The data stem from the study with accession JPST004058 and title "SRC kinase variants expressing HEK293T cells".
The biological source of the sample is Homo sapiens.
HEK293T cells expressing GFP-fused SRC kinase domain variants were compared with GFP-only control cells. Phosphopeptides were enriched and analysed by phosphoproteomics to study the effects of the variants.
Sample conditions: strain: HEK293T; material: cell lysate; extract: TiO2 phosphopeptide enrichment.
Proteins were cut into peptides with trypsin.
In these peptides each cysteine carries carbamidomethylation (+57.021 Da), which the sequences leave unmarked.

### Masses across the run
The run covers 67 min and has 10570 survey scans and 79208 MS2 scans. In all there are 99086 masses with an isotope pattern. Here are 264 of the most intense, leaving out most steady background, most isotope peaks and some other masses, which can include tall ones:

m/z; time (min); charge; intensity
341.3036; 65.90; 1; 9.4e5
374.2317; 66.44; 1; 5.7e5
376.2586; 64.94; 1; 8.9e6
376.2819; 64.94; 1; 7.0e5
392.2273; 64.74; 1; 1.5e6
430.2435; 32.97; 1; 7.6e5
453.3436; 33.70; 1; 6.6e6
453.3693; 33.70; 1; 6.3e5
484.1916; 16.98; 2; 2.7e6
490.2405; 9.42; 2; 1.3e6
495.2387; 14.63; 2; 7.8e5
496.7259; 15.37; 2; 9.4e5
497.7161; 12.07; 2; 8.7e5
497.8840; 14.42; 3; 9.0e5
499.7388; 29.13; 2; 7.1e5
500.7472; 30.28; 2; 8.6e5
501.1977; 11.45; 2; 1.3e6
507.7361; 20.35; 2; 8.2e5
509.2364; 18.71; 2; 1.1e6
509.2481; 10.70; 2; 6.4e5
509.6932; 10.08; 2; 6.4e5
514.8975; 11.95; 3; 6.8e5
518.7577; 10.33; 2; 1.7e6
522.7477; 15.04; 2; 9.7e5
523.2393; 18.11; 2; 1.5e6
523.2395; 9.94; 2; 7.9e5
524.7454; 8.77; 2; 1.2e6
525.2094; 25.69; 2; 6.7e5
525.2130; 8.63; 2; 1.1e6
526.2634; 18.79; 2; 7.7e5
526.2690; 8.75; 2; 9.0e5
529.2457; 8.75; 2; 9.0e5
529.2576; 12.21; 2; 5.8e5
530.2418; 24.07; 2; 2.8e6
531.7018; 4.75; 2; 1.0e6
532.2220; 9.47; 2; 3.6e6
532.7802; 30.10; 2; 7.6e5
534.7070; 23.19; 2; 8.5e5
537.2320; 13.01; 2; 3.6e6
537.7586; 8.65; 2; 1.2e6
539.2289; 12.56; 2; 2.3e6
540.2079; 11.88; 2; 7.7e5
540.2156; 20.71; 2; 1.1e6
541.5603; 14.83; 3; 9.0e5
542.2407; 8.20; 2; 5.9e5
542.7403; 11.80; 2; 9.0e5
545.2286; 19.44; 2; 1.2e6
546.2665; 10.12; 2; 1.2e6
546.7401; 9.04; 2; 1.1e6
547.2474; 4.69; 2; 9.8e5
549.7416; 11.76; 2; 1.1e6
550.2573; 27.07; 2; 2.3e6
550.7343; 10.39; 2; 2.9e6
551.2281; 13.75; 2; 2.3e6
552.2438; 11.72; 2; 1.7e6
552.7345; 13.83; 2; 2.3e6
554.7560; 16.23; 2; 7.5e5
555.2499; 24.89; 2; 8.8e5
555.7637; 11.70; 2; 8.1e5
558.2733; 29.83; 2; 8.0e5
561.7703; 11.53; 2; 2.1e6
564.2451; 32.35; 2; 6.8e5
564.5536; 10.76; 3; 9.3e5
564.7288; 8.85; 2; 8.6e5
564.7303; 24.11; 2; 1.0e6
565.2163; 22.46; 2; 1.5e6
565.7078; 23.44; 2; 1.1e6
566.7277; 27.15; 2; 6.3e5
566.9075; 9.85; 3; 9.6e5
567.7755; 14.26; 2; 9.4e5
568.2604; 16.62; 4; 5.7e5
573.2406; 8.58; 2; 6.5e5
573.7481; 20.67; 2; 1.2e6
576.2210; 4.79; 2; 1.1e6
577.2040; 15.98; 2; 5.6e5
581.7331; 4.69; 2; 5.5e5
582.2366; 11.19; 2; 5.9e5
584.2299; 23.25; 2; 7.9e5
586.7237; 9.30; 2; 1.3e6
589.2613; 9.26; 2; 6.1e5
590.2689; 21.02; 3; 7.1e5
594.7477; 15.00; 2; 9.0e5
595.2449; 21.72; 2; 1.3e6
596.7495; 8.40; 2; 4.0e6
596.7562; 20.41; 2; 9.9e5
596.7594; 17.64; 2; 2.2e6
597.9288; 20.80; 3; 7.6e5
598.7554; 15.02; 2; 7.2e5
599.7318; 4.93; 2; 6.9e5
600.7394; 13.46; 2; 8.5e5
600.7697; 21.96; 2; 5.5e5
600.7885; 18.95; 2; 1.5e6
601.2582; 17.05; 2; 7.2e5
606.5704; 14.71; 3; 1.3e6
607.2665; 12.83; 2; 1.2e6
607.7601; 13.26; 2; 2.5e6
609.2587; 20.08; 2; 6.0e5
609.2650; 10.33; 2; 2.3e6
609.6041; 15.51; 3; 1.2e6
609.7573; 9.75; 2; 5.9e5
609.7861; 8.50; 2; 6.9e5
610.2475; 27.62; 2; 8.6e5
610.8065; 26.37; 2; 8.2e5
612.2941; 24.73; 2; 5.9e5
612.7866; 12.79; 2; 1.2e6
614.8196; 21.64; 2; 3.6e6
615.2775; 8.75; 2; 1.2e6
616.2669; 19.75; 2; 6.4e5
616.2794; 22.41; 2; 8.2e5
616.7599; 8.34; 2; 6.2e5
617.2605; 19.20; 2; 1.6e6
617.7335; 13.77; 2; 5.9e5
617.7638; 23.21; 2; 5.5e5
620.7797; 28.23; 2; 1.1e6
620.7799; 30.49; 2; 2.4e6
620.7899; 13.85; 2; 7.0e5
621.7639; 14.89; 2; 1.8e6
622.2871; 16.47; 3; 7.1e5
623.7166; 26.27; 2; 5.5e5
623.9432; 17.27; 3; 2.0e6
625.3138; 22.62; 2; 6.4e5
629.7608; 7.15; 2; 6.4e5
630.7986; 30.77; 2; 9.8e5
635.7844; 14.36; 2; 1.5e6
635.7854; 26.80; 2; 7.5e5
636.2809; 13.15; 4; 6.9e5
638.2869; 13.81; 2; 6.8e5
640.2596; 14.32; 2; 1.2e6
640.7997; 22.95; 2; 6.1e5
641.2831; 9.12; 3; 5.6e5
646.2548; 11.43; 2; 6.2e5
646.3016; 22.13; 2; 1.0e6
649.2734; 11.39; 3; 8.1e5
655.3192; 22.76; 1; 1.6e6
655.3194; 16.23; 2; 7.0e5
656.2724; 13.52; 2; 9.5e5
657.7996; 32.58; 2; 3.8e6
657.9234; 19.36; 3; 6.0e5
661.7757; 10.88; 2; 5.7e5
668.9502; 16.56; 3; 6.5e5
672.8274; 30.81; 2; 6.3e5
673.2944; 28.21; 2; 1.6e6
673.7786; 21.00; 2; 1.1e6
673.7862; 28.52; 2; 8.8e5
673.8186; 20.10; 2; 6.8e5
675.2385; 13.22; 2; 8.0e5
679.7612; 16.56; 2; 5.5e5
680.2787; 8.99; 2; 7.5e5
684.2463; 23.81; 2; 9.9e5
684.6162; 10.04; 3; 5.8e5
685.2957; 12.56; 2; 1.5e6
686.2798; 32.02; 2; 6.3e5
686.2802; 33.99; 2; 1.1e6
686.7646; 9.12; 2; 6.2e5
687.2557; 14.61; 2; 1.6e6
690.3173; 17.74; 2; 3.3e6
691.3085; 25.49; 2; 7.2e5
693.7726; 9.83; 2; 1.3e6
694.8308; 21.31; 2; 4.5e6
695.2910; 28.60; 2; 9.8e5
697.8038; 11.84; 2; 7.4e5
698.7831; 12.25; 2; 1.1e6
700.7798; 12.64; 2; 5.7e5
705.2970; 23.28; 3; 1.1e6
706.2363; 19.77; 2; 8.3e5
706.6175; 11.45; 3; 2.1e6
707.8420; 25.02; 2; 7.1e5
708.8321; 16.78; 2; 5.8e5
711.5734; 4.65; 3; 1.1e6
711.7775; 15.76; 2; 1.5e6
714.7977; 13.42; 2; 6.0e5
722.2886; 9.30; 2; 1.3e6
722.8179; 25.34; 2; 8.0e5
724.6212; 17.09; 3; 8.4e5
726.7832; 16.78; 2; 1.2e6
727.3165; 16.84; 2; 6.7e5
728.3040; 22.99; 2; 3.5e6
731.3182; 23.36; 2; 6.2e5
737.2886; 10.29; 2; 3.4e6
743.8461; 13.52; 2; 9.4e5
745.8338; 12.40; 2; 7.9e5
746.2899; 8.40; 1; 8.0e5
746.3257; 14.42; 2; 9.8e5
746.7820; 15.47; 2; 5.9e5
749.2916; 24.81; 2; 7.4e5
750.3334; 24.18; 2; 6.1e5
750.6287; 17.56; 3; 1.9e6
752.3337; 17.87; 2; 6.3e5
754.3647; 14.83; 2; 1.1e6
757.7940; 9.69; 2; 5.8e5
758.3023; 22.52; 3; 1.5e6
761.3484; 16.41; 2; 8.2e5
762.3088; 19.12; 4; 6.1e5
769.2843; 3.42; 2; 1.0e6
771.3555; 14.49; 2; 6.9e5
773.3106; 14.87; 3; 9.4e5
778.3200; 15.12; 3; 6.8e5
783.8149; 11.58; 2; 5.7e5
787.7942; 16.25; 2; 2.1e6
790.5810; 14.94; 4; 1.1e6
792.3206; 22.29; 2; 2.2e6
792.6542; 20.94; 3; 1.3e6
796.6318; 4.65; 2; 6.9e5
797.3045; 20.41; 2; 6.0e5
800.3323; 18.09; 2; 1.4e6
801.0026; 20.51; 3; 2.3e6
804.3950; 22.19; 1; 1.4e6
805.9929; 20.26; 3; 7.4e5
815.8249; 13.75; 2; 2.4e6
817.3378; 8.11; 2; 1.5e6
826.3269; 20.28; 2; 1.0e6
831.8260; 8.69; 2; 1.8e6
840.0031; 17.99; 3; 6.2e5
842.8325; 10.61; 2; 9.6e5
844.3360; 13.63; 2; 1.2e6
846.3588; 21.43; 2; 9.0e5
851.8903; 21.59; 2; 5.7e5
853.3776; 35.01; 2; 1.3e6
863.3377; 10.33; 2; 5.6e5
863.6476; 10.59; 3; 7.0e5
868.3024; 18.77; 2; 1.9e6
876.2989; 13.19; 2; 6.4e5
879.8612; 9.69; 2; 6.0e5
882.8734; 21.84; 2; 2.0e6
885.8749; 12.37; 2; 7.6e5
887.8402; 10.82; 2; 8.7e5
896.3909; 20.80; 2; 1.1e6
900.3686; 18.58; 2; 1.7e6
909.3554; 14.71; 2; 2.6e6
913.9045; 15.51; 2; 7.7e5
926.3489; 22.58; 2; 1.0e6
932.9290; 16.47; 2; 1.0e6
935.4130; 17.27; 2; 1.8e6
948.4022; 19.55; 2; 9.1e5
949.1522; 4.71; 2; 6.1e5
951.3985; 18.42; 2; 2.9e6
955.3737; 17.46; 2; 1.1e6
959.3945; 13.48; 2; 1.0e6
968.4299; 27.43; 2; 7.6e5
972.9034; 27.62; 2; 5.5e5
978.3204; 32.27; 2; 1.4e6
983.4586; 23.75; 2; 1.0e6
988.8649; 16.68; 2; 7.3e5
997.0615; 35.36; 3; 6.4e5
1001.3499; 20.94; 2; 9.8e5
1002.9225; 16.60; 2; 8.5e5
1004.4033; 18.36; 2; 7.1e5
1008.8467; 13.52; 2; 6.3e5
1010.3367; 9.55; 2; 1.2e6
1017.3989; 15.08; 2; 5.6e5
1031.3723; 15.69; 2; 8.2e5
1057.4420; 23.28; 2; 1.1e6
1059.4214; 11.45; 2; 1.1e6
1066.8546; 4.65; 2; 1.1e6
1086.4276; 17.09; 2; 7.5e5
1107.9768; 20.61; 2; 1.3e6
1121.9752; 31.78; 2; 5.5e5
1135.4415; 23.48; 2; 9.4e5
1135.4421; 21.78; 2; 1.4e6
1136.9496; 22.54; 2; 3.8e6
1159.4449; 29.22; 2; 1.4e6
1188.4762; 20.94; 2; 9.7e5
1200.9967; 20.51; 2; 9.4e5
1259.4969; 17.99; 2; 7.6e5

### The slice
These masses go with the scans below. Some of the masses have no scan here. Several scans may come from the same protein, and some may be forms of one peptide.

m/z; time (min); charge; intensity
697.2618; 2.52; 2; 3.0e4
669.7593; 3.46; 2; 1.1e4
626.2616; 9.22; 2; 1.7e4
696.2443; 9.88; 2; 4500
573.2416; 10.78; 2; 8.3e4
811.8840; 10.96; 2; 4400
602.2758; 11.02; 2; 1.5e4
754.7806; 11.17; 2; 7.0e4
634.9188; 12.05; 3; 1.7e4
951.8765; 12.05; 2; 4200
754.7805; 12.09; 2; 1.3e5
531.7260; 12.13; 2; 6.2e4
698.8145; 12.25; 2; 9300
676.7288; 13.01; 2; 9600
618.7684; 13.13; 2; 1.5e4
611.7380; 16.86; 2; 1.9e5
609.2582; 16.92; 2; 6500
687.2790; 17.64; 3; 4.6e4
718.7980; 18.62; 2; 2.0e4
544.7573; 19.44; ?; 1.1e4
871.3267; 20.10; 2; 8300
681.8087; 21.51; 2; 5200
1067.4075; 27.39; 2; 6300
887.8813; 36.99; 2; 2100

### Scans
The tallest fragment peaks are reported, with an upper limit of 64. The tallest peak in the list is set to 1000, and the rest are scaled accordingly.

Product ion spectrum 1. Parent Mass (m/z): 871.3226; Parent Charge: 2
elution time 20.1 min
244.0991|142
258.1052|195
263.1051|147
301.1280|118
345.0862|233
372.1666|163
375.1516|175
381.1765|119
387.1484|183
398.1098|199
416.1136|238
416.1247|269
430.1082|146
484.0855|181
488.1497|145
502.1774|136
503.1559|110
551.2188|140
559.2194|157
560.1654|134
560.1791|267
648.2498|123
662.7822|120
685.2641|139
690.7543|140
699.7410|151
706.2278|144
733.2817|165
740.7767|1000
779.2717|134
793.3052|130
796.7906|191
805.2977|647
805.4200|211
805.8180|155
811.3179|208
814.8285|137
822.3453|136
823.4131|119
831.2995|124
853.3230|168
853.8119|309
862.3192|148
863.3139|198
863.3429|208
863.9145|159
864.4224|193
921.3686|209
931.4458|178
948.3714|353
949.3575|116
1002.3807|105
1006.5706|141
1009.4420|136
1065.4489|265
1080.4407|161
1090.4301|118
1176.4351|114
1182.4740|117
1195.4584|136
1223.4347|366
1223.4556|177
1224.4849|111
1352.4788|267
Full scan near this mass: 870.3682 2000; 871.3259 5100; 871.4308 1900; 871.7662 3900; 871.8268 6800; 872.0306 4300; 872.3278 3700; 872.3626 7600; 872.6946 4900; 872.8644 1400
Potential peptides: {"TY(+79.97)ASGYAHYEEQEN": "99%"}
Protein: Zinc finger protein 330 (ZNF330, Q9Y3S2)
Fragment assignments:
mz,ion
740.78,b(12)++
805.30,b(13)++
1223.43,b(10)+
948.37,y(7)+
416.12,b(3)+
560.18,b(5)+
1352.48,b(11)+
345.09,b(2)+
811.32,y(6)+
398.11,b(3)-H2O+
796.79,b(13)-NH3++
372.17,int(YAH)
559.22,int(HYEE)
862.32,parent-H2O++
502.18,y(4)-NH3+
822.35,parent-H3PO4++
793.31,y(6)-H2O+
648.25,y(5)+
301.13,int(HY)
1182.47,y(9)+
503.16,b(4)+
1002.38,y(8)-NH3+

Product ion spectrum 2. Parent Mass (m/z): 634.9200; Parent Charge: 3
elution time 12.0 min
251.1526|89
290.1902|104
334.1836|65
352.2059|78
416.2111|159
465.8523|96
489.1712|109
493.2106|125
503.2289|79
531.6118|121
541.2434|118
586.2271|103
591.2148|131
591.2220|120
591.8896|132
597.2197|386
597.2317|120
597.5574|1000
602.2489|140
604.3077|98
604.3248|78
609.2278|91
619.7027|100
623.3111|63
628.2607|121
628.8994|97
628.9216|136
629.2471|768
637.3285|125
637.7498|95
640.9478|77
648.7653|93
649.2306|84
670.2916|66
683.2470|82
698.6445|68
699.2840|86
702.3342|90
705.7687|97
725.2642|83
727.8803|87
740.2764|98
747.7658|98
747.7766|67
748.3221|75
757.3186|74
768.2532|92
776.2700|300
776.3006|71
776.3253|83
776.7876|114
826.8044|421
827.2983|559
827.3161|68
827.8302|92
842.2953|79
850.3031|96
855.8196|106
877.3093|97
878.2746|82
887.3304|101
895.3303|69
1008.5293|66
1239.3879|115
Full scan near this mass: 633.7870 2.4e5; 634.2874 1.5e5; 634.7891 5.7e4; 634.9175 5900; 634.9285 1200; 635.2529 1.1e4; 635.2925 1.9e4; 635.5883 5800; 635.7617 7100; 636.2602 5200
Potential peptides: {"IHTGEKPY(+79.97)ECDECGK": "95%"}
Protein: Zinc finger protein with KRAB and SCAN domains 8 (ZKSCAN8, Q15776) (or a close relative)
Fragment assignments:
mz,ion
629.25,parent-NH3+++
826.80,y(13)++
597.22,y(14)+++
776.27,y(12)++
416.21,int(TGEK)
602.25,parent-H3PO4+++
628.92,parent-H2O+++
591.21,y(5)-NH3+
493.21,y(4)+
747.77,y(11)++
705.77,b(11)++
850.30,b(13)++
768.25,y(6)+
251.15,b(2)+
683.25,y(10)++
895.33,y(14)++
334.18,b(3)-H2O+

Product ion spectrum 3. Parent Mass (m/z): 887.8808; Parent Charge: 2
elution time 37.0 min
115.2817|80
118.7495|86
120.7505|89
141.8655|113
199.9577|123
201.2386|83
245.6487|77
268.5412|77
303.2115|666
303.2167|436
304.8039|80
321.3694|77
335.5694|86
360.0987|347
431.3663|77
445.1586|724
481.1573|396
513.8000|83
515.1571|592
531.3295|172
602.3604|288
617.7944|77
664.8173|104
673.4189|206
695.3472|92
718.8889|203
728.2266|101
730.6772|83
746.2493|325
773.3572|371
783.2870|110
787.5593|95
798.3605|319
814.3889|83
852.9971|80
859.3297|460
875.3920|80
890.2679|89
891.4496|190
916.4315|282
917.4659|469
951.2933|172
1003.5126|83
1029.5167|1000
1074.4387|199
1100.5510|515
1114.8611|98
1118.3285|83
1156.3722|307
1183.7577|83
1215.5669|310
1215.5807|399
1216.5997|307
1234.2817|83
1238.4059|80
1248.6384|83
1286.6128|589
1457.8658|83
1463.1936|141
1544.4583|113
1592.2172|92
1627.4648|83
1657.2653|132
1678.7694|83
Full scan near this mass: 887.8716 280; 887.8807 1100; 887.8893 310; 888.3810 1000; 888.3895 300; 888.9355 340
Potential peptides: {"DDEEADAIY(+79.97)AALDKR": "99%"}
Protein: Pre-mRNA-processing factor 6 (PRPF6, O94906)
Fragment assignments:
mz,ion
1029.52,y(8)+
445.16,int(DEEA)
303.21,y(2)+
1286.61,y(11)+
1100.55,y(9)+
859.33,b(8)+
1215.58,y(10)+
360.10,b(3)+
746.25,b(7)+
602.36,y(5)+
916.43,y(7)+
531.33,y(4)+
728.23,b(7)-H2O+

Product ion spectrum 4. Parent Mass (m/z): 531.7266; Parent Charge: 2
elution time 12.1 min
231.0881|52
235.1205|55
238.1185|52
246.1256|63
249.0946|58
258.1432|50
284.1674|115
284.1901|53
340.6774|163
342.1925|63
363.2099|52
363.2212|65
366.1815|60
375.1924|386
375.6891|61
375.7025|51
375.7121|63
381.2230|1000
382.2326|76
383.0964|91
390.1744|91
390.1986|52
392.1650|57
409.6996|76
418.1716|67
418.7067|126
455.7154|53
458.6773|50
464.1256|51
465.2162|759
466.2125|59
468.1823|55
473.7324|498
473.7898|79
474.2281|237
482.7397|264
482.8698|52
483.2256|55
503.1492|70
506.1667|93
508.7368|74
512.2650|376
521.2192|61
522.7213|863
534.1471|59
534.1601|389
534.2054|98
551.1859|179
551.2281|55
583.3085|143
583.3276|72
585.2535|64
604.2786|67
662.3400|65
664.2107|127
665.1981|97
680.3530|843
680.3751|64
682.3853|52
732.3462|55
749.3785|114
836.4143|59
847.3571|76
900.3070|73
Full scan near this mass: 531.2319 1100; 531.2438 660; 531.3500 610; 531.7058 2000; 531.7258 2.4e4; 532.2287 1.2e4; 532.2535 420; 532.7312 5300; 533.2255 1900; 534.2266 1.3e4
Potential peptides: {"QSS(+79.97)PAMPHK": "99%"}
Protein: TRAF2 and NCK-interacting protein kinase (TNIK, Q9UKE5)
Fragment assignments:
mz,ion
381.22,y(3)+
522.72,parent-H2O++
680.35,y(6)+
534.16,b(5)-NH3+
375.19,y(7)-H3PO4++
512.27,y(4)+
482.74,parent-H3PO4++
551.19,b(5)+
340.68,y(6)++
583.31,y(5)+
664.21,b(6)-H2O+
418.71,y(8)-H3PO4++
284.17,y(2)+
749.38,y(7)-H3PO4+
665.20,b(6)-NH3+
383.10,b(3)+
847.36,y(7)+
836.41,y(8)-H3PO4+
235.12,int(PH)
458.68,b(8)++

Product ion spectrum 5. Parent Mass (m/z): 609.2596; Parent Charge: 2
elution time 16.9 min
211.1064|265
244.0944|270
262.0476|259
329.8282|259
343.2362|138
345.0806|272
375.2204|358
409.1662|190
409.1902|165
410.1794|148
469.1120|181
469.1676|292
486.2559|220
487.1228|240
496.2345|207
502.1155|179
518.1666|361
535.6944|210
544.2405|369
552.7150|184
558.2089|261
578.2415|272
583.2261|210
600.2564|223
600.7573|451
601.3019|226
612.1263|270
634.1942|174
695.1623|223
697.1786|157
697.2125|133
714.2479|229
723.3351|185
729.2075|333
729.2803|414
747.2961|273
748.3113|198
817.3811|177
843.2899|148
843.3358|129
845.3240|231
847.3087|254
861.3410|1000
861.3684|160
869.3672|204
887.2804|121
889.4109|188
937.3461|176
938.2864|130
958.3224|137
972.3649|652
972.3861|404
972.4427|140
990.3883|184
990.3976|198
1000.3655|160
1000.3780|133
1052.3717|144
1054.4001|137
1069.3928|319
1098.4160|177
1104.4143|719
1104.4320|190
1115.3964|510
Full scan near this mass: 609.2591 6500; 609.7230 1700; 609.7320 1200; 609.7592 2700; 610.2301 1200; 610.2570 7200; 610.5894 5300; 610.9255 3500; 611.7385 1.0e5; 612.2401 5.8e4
Potential peptides: {"LNENY(+79.97)EEVK": "99%"}
Protein: Centromere-associated protein E (CENPE, Q02224)
Fragment assignments:
mz,ion
861.34,y(6)+
972.36,y(7)-H2O+
729.28,y(5)-H2O+
375.22,y(3)+
747.30,y(5)+
211.11,b(2)-NH3+
487.12,int(ENY(+79.97))
714.25,b(5)+
600.26,parent-H2O++
486.26,y(4)-H2O+
1104.43,y(8)+
552.72,y(8)++
990.39,y(7)+
469.11,int(ENY(+79.97)-H2O)
843.29,b(6)+
697.21,b(5)-NH3+
843.34,y(6)-H2O+

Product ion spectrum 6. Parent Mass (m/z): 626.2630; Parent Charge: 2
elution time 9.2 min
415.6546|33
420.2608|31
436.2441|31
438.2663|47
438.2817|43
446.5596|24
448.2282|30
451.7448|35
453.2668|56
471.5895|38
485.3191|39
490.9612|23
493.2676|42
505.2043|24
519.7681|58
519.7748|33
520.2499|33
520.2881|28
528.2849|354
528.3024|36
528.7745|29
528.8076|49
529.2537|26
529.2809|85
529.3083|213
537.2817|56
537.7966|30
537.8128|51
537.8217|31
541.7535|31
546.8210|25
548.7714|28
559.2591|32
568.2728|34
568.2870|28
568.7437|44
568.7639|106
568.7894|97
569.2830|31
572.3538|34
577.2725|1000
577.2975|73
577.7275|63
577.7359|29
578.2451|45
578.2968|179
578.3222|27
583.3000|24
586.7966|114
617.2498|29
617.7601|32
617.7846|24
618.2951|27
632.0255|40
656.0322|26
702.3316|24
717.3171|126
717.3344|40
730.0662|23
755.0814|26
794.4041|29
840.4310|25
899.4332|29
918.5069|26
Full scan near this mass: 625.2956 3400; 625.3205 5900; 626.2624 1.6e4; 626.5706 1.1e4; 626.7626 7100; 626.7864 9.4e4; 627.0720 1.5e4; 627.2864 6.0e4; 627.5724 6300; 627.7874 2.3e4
Potential peptides: {"ANS(+79.97)TQSRLS(+79.97)K": "95%"}
Protein: WD repeat-containing protein 20 (WDR20, Q8TBZ3)
Fragment assignments:
mz,ion
577.27,parent-H3PO4++
485.32,y(4)-H3PO4+
572.35,y(5)-H3PO4+
541.75,y(9)-H3PO4++
617.25,parent-H2O++
899.43,y(7)+
840.43,b(8)-H3PO4+
583.30,y(4)+

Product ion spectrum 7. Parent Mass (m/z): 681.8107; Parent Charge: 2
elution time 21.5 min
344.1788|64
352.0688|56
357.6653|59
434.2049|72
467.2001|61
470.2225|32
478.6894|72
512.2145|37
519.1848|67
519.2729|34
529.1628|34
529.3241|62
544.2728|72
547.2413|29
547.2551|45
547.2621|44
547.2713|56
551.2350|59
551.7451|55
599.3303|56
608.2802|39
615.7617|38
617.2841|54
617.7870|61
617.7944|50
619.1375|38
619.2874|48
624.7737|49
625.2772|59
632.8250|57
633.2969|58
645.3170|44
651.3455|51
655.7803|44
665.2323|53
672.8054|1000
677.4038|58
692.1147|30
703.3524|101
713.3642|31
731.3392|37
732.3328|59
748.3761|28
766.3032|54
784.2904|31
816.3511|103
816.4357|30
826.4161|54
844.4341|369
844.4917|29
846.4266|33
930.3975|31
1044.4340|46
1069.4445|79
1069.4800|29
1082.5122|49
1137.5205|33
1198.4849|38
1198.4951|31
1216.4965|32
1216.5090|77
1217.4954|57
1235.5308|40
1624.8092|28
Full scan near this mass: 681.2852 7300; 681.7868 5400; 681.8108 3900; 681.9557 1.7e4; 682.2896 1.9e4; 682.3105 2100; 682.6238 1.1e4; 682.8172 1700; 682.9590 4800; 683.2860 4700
Potential peptides: {"EFRNPSIY(+79.97)EK": "99%"}
Protein: Isoform 2 of SAP30-binding protein (SAP30BP, Q9UHR5-2) (or a close relative)
Fragment assignments:
mz,ion
672.81,parent-H2O++
844.43,b(7)+
816.35,y(6)+
703.35,a(6)+
1069.44,b(8)-H2O+
1216.51,b(9)+
519.18,y(3)+
617.79,y(9)++ M+1
357.67,b(6)-NH3++
632.83,parent-H3PO4++
617.28,y(9)++
826.42,b(7)-H2O+
547.26,b(4)+
608.28,y(9)-H2O++
731.34,b(6)+
1198.50,b(9)-H2O+
930.40,y(7)+
816.44,a(7)+
1069.48,y(8)-NH3+

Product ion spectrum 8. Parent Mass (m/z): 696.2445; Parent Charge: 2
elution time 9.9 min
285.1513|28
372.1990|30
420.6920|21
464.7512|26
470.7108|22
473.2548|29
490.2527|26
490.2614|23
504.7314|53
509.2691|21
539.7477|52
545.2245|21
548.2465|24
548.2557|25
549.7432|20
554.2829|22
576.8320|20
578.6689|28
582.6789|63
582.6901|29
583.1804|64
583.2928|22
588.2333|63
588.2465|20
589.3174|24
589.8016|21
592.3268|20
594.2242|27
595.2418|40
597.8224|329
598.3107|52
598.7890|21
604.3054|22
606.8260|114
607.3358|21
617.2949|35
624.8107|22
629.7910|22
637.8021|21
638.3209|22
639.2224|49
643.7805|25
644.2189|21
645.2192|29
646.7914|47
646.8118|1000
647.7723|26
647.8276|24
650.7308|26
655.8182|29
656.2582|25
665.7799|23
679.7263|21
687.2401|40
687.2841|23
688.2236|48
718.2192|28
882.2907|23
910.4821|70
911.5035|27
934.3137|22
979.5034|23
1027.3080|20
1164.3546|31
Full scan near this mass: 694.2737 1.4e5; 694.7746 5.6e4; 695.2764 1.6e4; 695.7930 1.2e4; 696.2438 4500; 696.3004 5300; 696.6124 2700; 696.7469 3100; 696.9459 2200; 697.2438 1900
Potential peptides: {"NLHDDSCY(+79.97)CK": "80%", "NLHDDS(+79.97)CYCK": "5%"}
Protein: Oxysterol-binding protein-related protein 3 (OSBPL3, Q9H4L5)
Fragment assignments (first sequence):
mz,ion
583.18,y(8)++ M+1
582.68,y(8)++
639.22,y(9)++
687.24,parent-H2O++
595.24,b(5)+
1164.35,y(8)+

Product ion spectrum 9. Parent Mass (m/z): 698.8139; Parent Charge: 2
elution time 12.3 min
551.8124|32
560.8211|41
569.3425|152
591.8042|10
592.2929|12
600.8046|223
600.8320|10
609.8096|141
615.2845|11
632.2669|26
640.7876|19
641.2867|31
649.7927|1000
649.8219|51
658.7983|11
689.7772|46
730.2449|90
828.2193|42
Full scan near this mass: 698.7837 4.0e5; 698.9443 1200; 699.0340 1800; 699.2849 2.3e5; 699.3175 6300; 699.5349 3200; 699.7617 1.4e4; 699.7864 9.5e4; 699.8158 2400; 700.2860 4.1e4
Potential peptides: {"SRSHS(+79.97)PMSNRR picked at isotope +2": "30%", "SRSHSPMS(+79.97)NRR picked at isotope +2": "10%", "S(+79.97)RSHSPMSNRR picked at isotope +2": "5%", "SRS(+79.97)HSPMSNRR picked at isotope +2": "5%"}
Protein: Transformer-2 protein homolog alpha (TRA2A, Q13595), if the peptide is right
Fragment assignments (first sequence): nothing assigned

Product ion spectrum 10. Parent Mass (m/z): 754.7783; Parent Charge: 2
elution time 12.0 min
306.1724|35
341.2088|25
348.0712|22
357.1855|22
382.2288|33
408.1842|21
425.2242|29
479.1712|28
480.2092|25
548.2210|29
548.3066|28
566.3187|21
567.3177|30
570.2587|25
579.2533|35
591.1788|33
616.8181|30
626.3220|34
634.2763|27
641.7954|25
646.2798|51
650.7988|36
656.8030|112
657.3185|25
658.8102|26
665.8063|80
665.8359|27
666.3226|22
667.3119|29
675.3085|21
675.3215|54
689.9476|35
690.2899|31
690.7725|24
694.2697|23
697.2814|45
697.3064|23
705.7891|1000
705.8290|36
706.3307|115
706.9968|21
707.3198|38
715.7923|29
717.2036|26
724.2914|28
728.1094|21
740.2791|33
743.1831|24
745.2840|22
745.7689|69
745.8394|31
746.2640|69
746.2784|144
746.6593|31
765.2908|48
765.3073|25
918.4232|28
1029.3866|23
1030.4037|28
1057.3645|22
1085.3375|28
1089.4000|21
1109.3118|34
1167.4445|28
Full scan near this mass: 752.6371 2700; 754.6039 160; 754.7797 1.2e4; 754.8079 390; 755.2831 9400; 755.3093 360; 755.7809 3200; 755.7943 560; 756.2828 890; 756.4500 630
Potential peptides: {"RRS(+79.97)PS(+79.97)PYYS(+79.97)R": "35%", "RRS(+79.97)PS(+79.97)PY(+79.97)YSR": "10%", "RRS(+79.97)PS(+79.97)PYY(+79.97)SR": "10%"}
Protein: Transformer-2 protein homolog alpha (TRA2A, Q13595) (or a close relative), if the peptide is right
Fragment assignments (first sequence):
mz,ion
705.79,parent-H3PO4++
746.26,parent-NH3++
745.77,parent-H2O++
646.28,b(5)-H3PO4+
765.29,y(5)+
382.23,b(3)-H3PO4+
667.31,y(5)-H3PO4+
1167.44,b(8)+
570.26,y(4)-H3PO4+
480.21,b(3)+

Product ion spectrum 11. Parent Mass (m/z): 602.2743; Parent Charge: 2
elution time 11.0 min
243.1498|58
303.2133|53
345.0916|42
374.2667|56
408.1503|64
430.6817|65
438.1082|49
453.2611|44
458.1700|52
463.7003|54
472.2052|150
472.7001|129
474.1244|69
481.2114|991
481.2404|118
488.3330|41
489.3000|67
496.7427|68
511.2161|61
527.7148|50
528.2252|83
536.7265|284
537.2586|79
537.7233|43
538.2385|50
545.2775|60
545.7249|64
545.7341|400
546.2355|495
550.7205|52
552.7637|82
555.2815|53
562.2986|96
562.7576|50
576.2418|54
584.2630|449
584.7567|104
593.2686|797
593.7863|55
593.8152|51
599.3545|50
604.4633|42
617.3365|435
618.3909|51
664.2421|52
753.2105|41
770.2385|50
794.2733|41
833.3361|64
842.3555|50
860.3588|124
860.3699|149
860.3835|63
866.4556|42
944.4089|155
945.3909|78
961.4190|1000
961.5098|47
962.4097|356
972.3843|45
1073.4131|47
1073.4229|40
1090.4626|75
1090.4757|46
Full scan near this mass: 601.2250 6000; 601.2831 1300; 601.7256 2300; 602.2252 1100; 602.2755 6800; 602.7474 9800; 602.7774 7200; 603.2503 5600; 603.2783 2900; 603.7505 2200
Potential peptides: {"LETY(+79.97)ENARK": "99%"}
Protein: Pre-mRNA-processing factor 6 (PRPF6, O94906)
Fragment assignments:
mz,ion
961.42,y(7)+
481.21,y(7)++
593.27,parent-H2O++
546.24,y(8)++ M+1
617.34,y(5)+
545.73,y(8)++
536.73,y(8)-H2O++
472.21,y(7)-H2O++
860.37,y(6)+
472.70,y(7)-NH3++
1090.46,y(8)+
430.68,y(6)++
303.21,y(2)+
842.36,y(6)-H2O+
1073.42,y(8)-NH3+

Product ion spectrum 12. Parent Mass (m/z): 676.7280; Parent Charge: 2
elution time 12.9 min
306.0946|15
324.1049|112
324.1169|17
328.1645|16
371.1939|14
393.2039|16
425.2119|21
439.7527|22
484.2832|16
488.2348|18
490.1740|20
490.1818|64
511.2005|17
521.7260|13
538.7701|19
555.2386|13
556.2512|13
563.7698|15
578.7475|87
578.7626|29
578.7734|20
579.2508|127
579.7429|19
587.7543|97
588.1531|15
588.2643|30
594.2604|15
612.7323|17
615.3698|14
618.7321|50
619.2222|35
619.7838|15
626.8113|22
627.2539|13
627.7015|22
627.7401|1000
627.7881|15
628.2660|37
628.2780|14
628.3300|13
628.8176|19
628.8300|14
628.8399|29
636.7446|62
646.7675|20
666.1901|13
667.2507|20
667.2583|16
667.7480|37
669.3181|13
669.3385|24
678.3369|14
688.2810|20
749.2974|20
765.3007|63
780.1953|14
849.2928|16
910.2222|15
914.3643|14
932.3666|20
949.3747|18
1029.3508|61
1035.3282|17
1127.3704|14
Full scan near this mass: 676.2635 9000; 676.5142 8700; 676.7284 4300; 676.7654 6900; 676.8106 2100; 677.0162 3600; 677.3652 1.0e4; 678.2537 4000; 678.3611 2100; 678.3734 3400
Potential peptides: unidentified

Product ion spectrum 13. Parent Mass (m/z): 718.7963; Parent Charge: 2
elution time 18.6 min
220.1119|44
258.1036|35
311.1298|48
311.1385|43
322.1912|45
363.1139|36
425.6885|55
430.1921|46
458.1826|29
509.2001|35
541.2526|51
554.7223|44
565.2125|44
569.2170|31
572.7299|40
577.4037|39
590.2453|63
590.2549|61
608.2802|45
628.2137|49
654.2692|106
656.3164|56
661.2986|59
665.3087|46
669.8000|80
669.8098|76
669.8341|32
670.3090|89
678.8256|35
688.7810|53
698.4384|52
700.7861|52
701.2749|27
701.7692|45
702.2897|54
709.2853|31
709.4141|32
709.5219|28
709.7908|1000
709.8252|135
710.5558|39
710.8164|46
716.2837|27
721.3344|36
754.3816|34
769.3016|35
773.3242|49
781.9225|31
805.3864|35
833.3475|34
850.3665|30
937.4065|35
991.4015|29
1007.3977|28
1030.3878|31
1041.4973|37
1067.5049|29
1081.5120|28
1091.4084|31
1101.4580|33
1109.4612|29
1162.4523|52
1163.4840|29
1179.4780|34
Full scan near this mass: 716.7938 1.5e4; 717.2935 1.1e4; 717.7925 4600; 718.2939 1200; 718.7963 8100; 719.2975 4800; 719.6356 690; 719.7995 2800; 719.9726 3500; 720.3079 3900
Potential peptides: {"EQAEEERY(+79.97)FR": "99%"}
Protein: ATPase inhibitor, mitochondrial (ATP5IF1, Q9UII2)
Fragment assignments:
mz,ion
709.79,parent-H2O++
654.27,y(9)++
670.31,parent-H3PO4++ M+1
669.81,parent-H3PO4++
590.25,y(8)++
425.69,y(5)++
1162.45,y(8)-NH3+
430.19,a(4)+
322.19,y(2)+
554.72,y(7)++
565.21,y(3)+
311.14,b(3)-H2O+
258.10,b(2)+
1179.48,y(8)+
833.35,y(5)-NH3+
569.22,b(5)-H2O+
1091.41,y(7)-NH3+
850.37,y(5)+
458.18,b(4)+
716.28,b(6)+

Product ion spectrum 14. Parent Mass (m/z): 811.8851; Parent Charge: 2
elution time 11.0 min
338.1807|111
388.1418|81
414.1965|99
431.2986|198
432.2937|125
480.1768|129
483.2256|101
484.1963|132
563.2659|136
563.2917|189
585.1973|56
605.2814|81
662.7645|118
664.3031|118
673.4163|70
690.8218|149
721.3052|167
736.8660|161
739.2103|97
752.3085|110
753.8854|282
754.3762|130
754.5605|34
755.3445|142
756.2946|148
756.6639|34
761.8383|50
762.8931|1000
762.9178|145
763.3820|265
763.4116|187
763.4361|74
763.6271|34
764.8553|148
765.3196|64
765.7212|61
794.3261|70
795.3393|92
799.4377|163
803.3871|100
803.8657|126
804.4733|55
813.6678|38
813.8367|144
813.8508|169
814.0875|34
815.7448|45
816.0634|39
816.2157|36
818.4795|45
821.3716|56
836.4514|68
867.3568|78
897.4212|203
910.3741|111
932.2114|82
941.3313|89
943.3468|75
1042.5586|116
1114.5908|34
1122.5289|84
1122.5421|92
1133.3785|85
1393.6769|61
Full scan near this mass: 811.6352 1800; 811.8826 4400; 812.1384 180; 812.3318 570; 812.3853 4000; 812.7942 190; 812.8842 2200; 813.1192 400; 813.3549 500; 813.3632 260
Potential peptides: {"TQAALSNLTCCIDR": "35%"}
Protein: Multimerin-1 (MMRN1, Q13201), if the peptide is right
Fragment assignments:
mz,ion
799.44,b(8)+
563.27,y(4)+
803.39,parent-NH3++
1393.68,y(12)+

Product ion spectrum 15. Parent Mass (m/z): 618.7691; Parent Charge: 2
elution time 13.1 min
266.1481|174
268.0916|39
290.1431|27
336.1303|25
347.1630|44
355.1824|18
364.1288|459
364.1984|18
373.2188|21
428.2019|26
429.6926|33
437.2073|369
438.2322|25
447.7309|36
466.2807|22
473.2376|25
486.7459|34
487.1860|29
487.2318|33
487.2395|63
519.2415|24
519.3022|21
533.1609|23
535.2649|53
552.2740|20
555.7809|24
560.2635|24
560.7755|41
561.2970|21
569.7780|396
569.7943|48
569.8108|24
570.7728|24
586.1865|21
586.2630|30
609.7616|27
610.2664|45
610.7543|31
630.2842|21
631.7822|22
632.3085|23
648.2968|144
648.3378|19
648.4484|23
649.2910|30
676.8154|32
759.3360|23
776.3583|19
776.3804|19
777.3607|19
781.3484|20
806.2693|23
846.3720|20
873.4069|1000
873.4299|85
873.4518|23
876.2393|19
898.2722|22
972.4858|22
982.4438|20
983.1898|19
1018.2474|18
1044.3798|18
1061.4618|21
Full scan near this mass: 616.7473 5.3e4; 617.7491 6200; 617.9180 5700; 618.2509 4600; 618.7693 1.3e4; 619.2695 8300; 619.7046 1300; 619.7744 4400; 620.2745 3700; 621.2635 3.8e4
Potential peptides: {"S(+79.97)PVPQESQER": "99%"}
Protein: Zinc finger protein with KRAB and SCAN domains 8 (ZKSCAN8, Q15776)
Fragment assignments:
mz,ion
873.41,y(7)+
364.13,b(3)+
569.78,parent-H3PO4++
437.21,y(7)++
266.15,b(3)-H3PO4+
648.30,y(5)+
535.26,y(9)++
486.75,y(8)++
609.76,parent-H2O++
428.20,y(7)-H2O++
336.13,a(3)+
759.34,y(6)-NH3+
972.49,y(8)+
630.28,y(5)-H2O+
776.36,y(6)+

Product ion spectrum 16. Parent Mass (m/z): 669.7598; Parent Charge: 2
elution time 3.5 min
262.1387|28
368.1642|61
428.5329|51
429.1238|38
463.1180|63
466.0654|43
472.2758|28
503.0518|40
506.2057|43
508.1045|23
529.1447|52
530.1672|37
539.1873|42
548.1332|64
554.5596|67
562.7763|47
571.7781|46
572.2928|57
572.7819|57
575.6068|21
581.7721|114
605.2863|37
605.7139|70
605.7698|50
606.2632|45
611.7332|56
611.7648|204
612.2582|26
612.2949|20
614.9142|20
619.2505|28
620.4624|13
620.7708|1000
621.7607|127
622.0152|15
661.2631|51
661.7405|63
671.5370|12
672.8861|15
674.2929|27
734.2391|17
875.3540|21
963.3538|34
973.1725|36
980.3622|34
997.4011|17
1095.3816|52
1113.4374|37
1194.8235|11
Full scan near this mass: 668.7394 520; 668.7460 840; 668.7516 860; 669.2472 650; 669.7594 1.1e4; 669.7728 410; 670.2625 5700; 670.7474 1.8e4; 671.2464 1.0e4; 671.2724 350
Potential peptides: {"RSS(+79.97)RS(+79.97)VEDDK": "70%", "RS(+79.97)SRS(+79.97)VEDDK": "15%", "RS(+79.97)S(+79.97)RSVEDDK": "10%"}
Protein: Dual specificity protein kinase CLK3 (CLK3, P49761)
Fragment assignments (first sequence):
mz,ion
620.77,parent-H3PO4++
368.16,b(6)-H3PO4++
1095.38,y(8)+
506.21,y(4)+
539.19,b(8)++
605.29,y(5)+
262.14,y(2)+
674.29,y(6)-H3PO4+
734.24,b(5)+
997.40,y(8)-H3PO4+

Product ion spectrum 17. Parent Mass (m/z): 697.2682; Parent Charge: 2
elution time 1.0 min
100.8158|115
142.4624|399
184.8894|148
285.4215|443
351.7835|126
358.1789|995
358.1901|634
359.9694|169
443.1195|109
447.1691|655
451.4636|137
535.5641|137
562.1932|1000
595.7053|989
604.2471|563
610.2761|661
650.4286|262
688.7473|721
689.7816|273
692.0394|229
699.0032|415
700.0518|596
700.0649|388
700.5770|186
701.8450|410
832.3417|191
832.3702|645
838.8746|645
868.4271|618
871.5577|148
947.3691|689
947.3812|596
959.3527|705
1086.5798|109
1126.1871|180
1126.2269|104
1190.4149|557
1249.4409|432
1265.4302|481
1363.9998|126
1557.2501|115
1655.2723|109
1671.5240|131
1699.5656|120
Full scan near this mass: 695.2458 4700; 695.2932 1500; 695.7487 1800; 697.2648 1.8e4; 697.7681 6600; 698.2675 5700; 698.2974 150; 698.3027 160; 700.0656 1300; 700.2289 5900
Potential peptides: {"RSNEETDDY(+79.97)GK": "90%"}
Protein: Cyclin-dependent kinase 12 (CDK12, Q9NYV4)
Fragment assignments:
mz,ion
562.19,y(4)+
358.18,b(3)+
595.71,b(9)++
688.75,parent-NH3++
947.37,b(8)+
447.17,y(3)+
1190.41,b(9)+
832.34,b(7)+

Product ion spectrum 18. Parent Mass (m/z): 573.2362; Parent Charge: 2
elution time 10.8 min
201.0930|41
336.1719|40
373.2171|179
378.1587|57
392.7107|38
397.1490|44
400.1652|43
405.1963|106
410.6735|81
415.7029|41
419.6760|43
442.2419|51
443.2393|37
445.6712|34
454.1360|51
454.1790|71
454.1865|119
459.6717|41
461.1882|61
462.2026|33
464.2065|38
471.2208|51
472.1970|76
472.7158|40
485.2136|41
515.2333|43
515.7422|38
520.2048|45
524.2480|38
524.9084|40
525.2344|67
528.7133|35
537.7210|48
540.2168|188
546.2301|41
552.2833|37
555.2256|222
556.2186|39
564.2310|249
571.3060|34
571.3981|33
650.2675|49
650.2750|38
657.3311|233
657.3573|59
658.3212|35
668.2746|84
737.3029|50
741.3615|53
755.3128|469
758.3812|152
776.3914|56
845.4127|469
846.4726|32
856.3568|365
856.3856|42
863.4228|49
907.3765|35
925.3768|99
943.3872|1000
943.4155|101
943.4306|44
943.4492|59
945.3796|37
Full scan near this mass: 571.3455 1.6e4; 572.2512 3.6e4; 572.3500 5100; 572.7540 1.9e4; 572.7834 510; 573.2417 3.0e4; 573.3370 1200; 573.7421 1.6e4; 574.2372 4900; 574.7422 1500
Potential peptides: {"AMSTSQS(+79.97)PTR": "98%"}
Protein: Zinc finger protein with KRAB and SCAN domains 8 (ZKSCAN8, Q15776)
Fragment assignments:
mz,ion
943.39,y(8)+
845.41,y(8)-H3PO4+
755.31,y(6)+
856.36,y(7)+
564.23,parent-H2O++
657.33,y(6)-H3PO4+
540.22,y(4)+
373.22,y(3)+
758.38,y(7)-H3PO4+
925.38,y(8)-H2O+
668.27,y(5)+
472.20,y(8)++
378.16,y(6)++
442.24,y(4)-H3PO4+
737.30,y(6)-H2O+
650.27,y(5)-H2O+
537.72,y(9)++
419.68,y(7)-H2O++
524.25,parent-H3PO4++
528.71,y(9)-H2O++

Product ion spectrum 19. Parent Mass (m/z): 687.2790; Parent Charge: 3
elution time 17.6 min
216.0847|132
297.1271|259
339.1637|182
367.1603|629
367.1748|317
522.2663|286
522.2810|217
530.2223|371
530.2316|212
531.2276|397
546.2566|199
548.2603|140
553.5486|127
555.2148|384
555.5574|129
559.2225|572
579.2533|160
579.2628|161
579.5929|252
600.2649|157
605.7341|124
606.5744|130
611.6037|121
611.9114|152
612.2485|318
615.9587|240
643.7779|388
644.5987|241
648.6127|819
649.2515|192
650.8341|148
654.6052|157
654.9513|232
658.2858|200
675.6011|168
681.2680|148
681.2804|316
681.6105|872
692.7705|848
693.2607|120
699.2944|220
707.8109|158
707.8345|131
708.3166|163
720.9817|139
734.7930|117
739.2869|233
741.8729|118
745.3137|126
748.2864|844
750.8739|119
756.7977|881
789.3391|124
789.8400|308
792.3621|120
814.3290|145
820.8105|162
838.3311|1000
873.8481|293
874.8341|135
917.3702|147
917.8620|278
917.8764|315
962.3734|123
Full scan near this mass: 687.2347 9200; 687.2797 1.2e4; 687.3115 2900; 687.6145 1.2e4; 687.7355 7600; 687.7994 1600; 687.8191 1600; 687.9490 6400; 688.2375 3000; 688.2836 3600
Potential peptides: {"EPSAYQSSTRS(+79.97)PS(+79.97)PYSR": "75%", "EPSAYQSST(+79.97)RSPS(+79.97)PYSR": "10%"}
Protein: Cyclin-dependent kinase 12 (CDK12, Q9NYV4)
Fragment assignments (first sequence):
mz,ion
838.33,y(13)++
756.80,y(12)++
692.77,y(11)++
748.29,y(12)-NH3++
367.16,b(4)-H2O+
643.78,y(11)-H3PO4++
555.21,y(8)++
530.22,b(5)-H2O+
612.25,y(15)+++ M+1
917.88,y(15)++ M+1
873.85,y(14)++
522.27,y(4)+
658.29,b(6)-H2O+
649.25,y(10)++
708.32,y(12)-H3PO4++ M+1
707.81,y(12)-H3PO4++
600.26,y(10)-H3PO4++
611.91,y(15)+++
681.27,parent-H2O+++
917.37,y(15)++
745.31,b(7)-H2O+
605.73,y(9)++
789.34,y(13)-H3PO4++

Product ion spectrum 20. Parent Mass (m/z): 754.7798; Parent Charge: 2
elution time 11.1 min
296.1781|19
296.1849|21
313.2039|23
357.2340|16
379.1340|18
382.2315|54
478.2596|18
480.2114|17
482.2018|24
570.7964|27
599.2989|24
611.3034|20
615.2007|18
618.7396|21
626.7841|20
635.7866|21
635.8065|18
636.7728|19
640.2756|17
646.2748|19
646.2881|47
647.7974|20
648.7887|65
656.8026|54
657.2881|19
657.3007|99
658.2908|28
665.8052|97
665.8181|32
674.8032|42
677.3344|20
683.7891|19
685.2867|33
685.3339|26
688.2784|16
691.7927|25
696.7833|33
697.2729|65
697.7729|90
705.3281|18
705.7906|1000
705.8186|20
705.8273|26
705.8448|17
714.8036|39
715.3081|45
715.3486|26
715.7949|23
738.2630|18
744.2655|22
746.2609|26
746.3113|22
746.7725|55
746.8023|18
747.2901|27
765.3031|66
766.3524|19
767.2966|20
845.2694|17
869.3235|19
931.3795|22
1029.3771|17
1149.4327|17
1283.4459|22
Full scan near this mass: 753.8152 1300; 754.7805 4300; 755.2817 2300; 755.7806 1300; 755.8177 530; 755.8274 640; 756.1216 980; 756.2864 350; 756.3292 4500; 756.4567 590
Potential peptides: {"RRS(+79.97)PS(+79.97)PY(+79.97)YSR": "30%", "RRS(+79.97)PS(+79.97)PYY(+79.97)SR": "15%"}
Protein: Transformer-2 protein homolog alpha (TRA2A, Q13595) (or a close relative), if the peptide is right
Fragment assignments (first sequence):
mz,ion
705.79,parent-H3PO4++
765.30,y(5)+
382.23,b(3)-H3PO4+
646.29,b(5)-H3PO4+
747.29,y(5)-H2O+
746.26,parent-NH3++
313.20,b(2)+
931.38,y(7)-H3PO4+
744.27,b(5)+
618.74,b(9)-H3PO4++
296.18,b(2)-NH3+
615.20,b(8)-H2O++
1149.43,b(8)-H3PO4+
480.21,b(3)+

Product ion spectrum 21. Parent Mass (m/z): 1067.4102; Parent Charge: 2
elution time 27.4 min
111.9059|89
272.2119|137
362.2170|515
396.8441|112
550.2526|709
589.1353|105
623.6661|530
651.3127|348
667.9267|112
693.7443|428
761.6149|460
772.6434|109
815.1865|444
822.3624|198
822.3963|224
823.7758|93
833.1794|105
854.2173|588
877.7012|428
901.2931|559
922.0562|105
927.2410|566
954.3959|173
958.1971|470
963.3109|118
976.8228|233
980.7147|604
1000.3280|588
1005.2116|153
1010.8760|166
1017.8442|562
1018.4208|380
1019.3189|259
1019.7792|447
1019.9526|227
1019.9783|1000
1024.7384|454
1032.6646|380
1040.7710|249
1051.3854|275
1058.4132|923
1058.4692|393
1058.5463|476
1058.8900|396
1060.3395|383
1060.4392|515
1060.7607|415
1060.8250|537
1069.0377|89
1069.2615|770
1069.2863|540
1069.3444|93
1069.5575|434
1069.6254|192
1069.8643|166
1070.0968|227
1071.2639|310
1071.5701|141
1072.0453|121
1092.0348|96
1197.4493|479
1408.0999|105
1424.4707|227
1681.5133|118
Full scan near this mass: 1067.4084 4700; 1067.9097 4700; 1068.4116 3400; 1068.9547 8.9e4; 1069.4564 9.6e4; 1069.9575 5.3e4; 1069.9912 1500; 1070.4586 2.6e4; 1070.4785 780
Potential peptides: {"LPEIEEY(+79.97)Y(+79.97)DGNTSSNSR": "90%"}
Protein: ATP-dependent RNA helicase DDX50 (DDX50, Q9BQ39)
Fragment assignments:
mz,ion
1058.41,parent-H2O++
550.25,y(5)+
1058.89,parent-NH3++
1018.42,parent-H3PO4++
651.31,y(6)+
822.36,y(8)+
954.40,b(7)+
1010.88,y(16)++
1681.51,y(13)+

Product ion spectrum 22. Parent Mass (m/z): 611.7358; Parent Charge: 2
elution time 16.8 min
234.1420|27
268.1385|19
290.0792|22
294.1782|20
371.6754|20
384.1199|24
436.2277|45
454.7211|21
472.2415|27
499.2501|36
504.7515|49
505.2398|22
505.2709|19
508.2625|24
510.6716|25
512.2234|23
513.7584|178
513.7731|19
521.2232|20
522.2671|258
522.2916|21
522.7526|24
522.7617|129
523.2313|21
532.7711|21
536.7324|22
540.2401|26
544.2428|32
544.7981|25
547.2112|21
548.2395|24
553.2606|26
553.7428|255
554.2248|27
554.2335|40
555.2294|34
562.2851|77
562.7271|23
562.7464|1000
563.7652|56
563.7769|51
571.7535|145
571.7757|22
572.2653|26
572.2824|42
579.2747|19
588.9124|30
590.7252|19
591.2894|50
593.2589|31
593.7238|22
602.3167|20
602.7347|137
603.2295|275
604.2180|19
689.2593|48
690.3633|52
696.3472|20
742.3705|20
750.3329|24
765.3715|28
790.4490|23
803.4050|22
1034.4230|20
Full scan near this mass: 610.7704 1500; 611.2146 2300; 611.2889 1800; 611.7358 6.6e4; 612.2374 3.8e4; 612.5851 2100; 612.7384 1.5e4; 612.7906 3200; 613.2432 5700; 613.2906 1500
Potential peptides: {"(-17.03)-QRS(+79.97)VS(+79.97)PYSR": "95%"}
Protein: Cyclin-dependent kinase 12 (CDK12, Q9NYV4)
Fragment assignments:
mz,ion
562.75,parent-H3PO4++
603.23,parent-NH3++
522.27,y(4)+
602.73,parent-H2O++
690.36,y(6)-H3PO4+
591.29,y(5)-H3PO4+
689.26,y(5)+
436.23,b(4)-H3PO4+
505.24,y(4)-NH3+
547.21,y(8)-H2O++
268.14,b(2)+

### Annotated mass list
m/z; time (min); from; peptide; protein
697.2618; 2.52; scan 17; RSNEETDDY(+79.97)GK; CDK12
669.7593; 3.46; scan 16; RSS(+79.97)RS(+79.97)VEDDK (site uncertain); CLK3
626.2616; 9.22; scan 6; ANS(+79.97)TQSRLS(+79.97)K; WDR20
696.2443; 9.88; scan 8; NLHDDSCY(+79.97)CK (site uncertain); OSBPL3
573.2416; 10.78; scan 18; AMSTSQS(+79.97)PTR; ZKSCAN8
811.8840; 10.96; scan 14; TQAALSNLTCCIDR (only a guess); MMRN1, if the peptide is right
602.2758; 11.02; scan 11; LETY(+79.97)ENARK; PRPF6
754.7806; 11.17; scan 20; RRS(+79.97)PS(+79.97)PY(+79.97)YSR (only a guess); TRA2A (or a close relative), if the peptide is right
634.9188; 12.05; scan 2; IHTGEKPY(+79.97)ECDECGK; ZKSCAN8 (or a close relative)
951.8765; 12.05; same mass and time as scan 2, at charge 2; IHTGEKPY(+79.97)ECDECGK; ZKSCAN8 (or a close relative)
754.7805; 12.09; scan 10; RRS(+79.97)PS(+79.97)PYYS(+79.97)R (only a guess); TRA2A (or a close relative), if the peptide is right
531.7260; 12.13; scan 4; QSS(+79.97)PAMPHK; TNIK
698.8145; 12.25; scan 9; SRSHS(+79.97)PMSNRR picked at isotope +2 (only a guess); TRA2A, if the peptide is right
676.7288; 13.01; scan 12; unassigned; -
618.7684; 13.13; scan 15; S(+79.97)PVPQESQER; ZKSCAN8
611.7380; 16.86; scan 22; (-17.03)-QRS(+79.97)VS(+79.97)PYSR; CDK12
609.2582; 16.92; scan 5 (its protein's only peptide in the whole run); LNENY(+79.97)EEVK; CENPE (rests on one peptide)
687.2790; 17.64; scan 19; EPSAYQSSTRS(+79.97)PS(+79.97)PYSR (site uncertain); CDK12
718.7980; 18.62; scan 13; EQAEEERY(+79.97)FR; ATP5IF1
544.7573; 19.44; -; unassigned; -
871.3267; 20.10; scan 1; TY(+79.97)ASGYAHYEEQEN; ZNF330
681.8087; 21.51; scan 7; EFRNPSIY(+79.97)EK; SAP30BP (or a close relative)
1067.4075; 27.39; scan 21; LPEIEEY(+79.97)Y(+79.97)DGNTSSNSR; DDX50
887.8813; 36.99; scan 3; DDEEADAIY(+79.97)AALDKR; PRPF6

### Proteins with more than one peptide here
- Scans 2, 15 and 18: 3 peptides of Zinc finger protein with KRAB and SCAN domains 8 (ZKSCAN8, Q15776). These scans cover residues 177-196 and 455-469 of its 578 residues. 1 of the peptides could also come from a close relative.
- Scans 3 and 11: 2 peptides of Pre-mRNA-processing factor 6 (PRPF6, O94906). These scans cover residues 97-111 and 443-451 of its 941 residues.
- Scans 17, 19 and 22: 3 peptides of Cyclin-dependent kinase 12 (CDK12, Q9NYV4). These scans cover residues 153-163, 281-297 and 299-307 of its 1490 residues.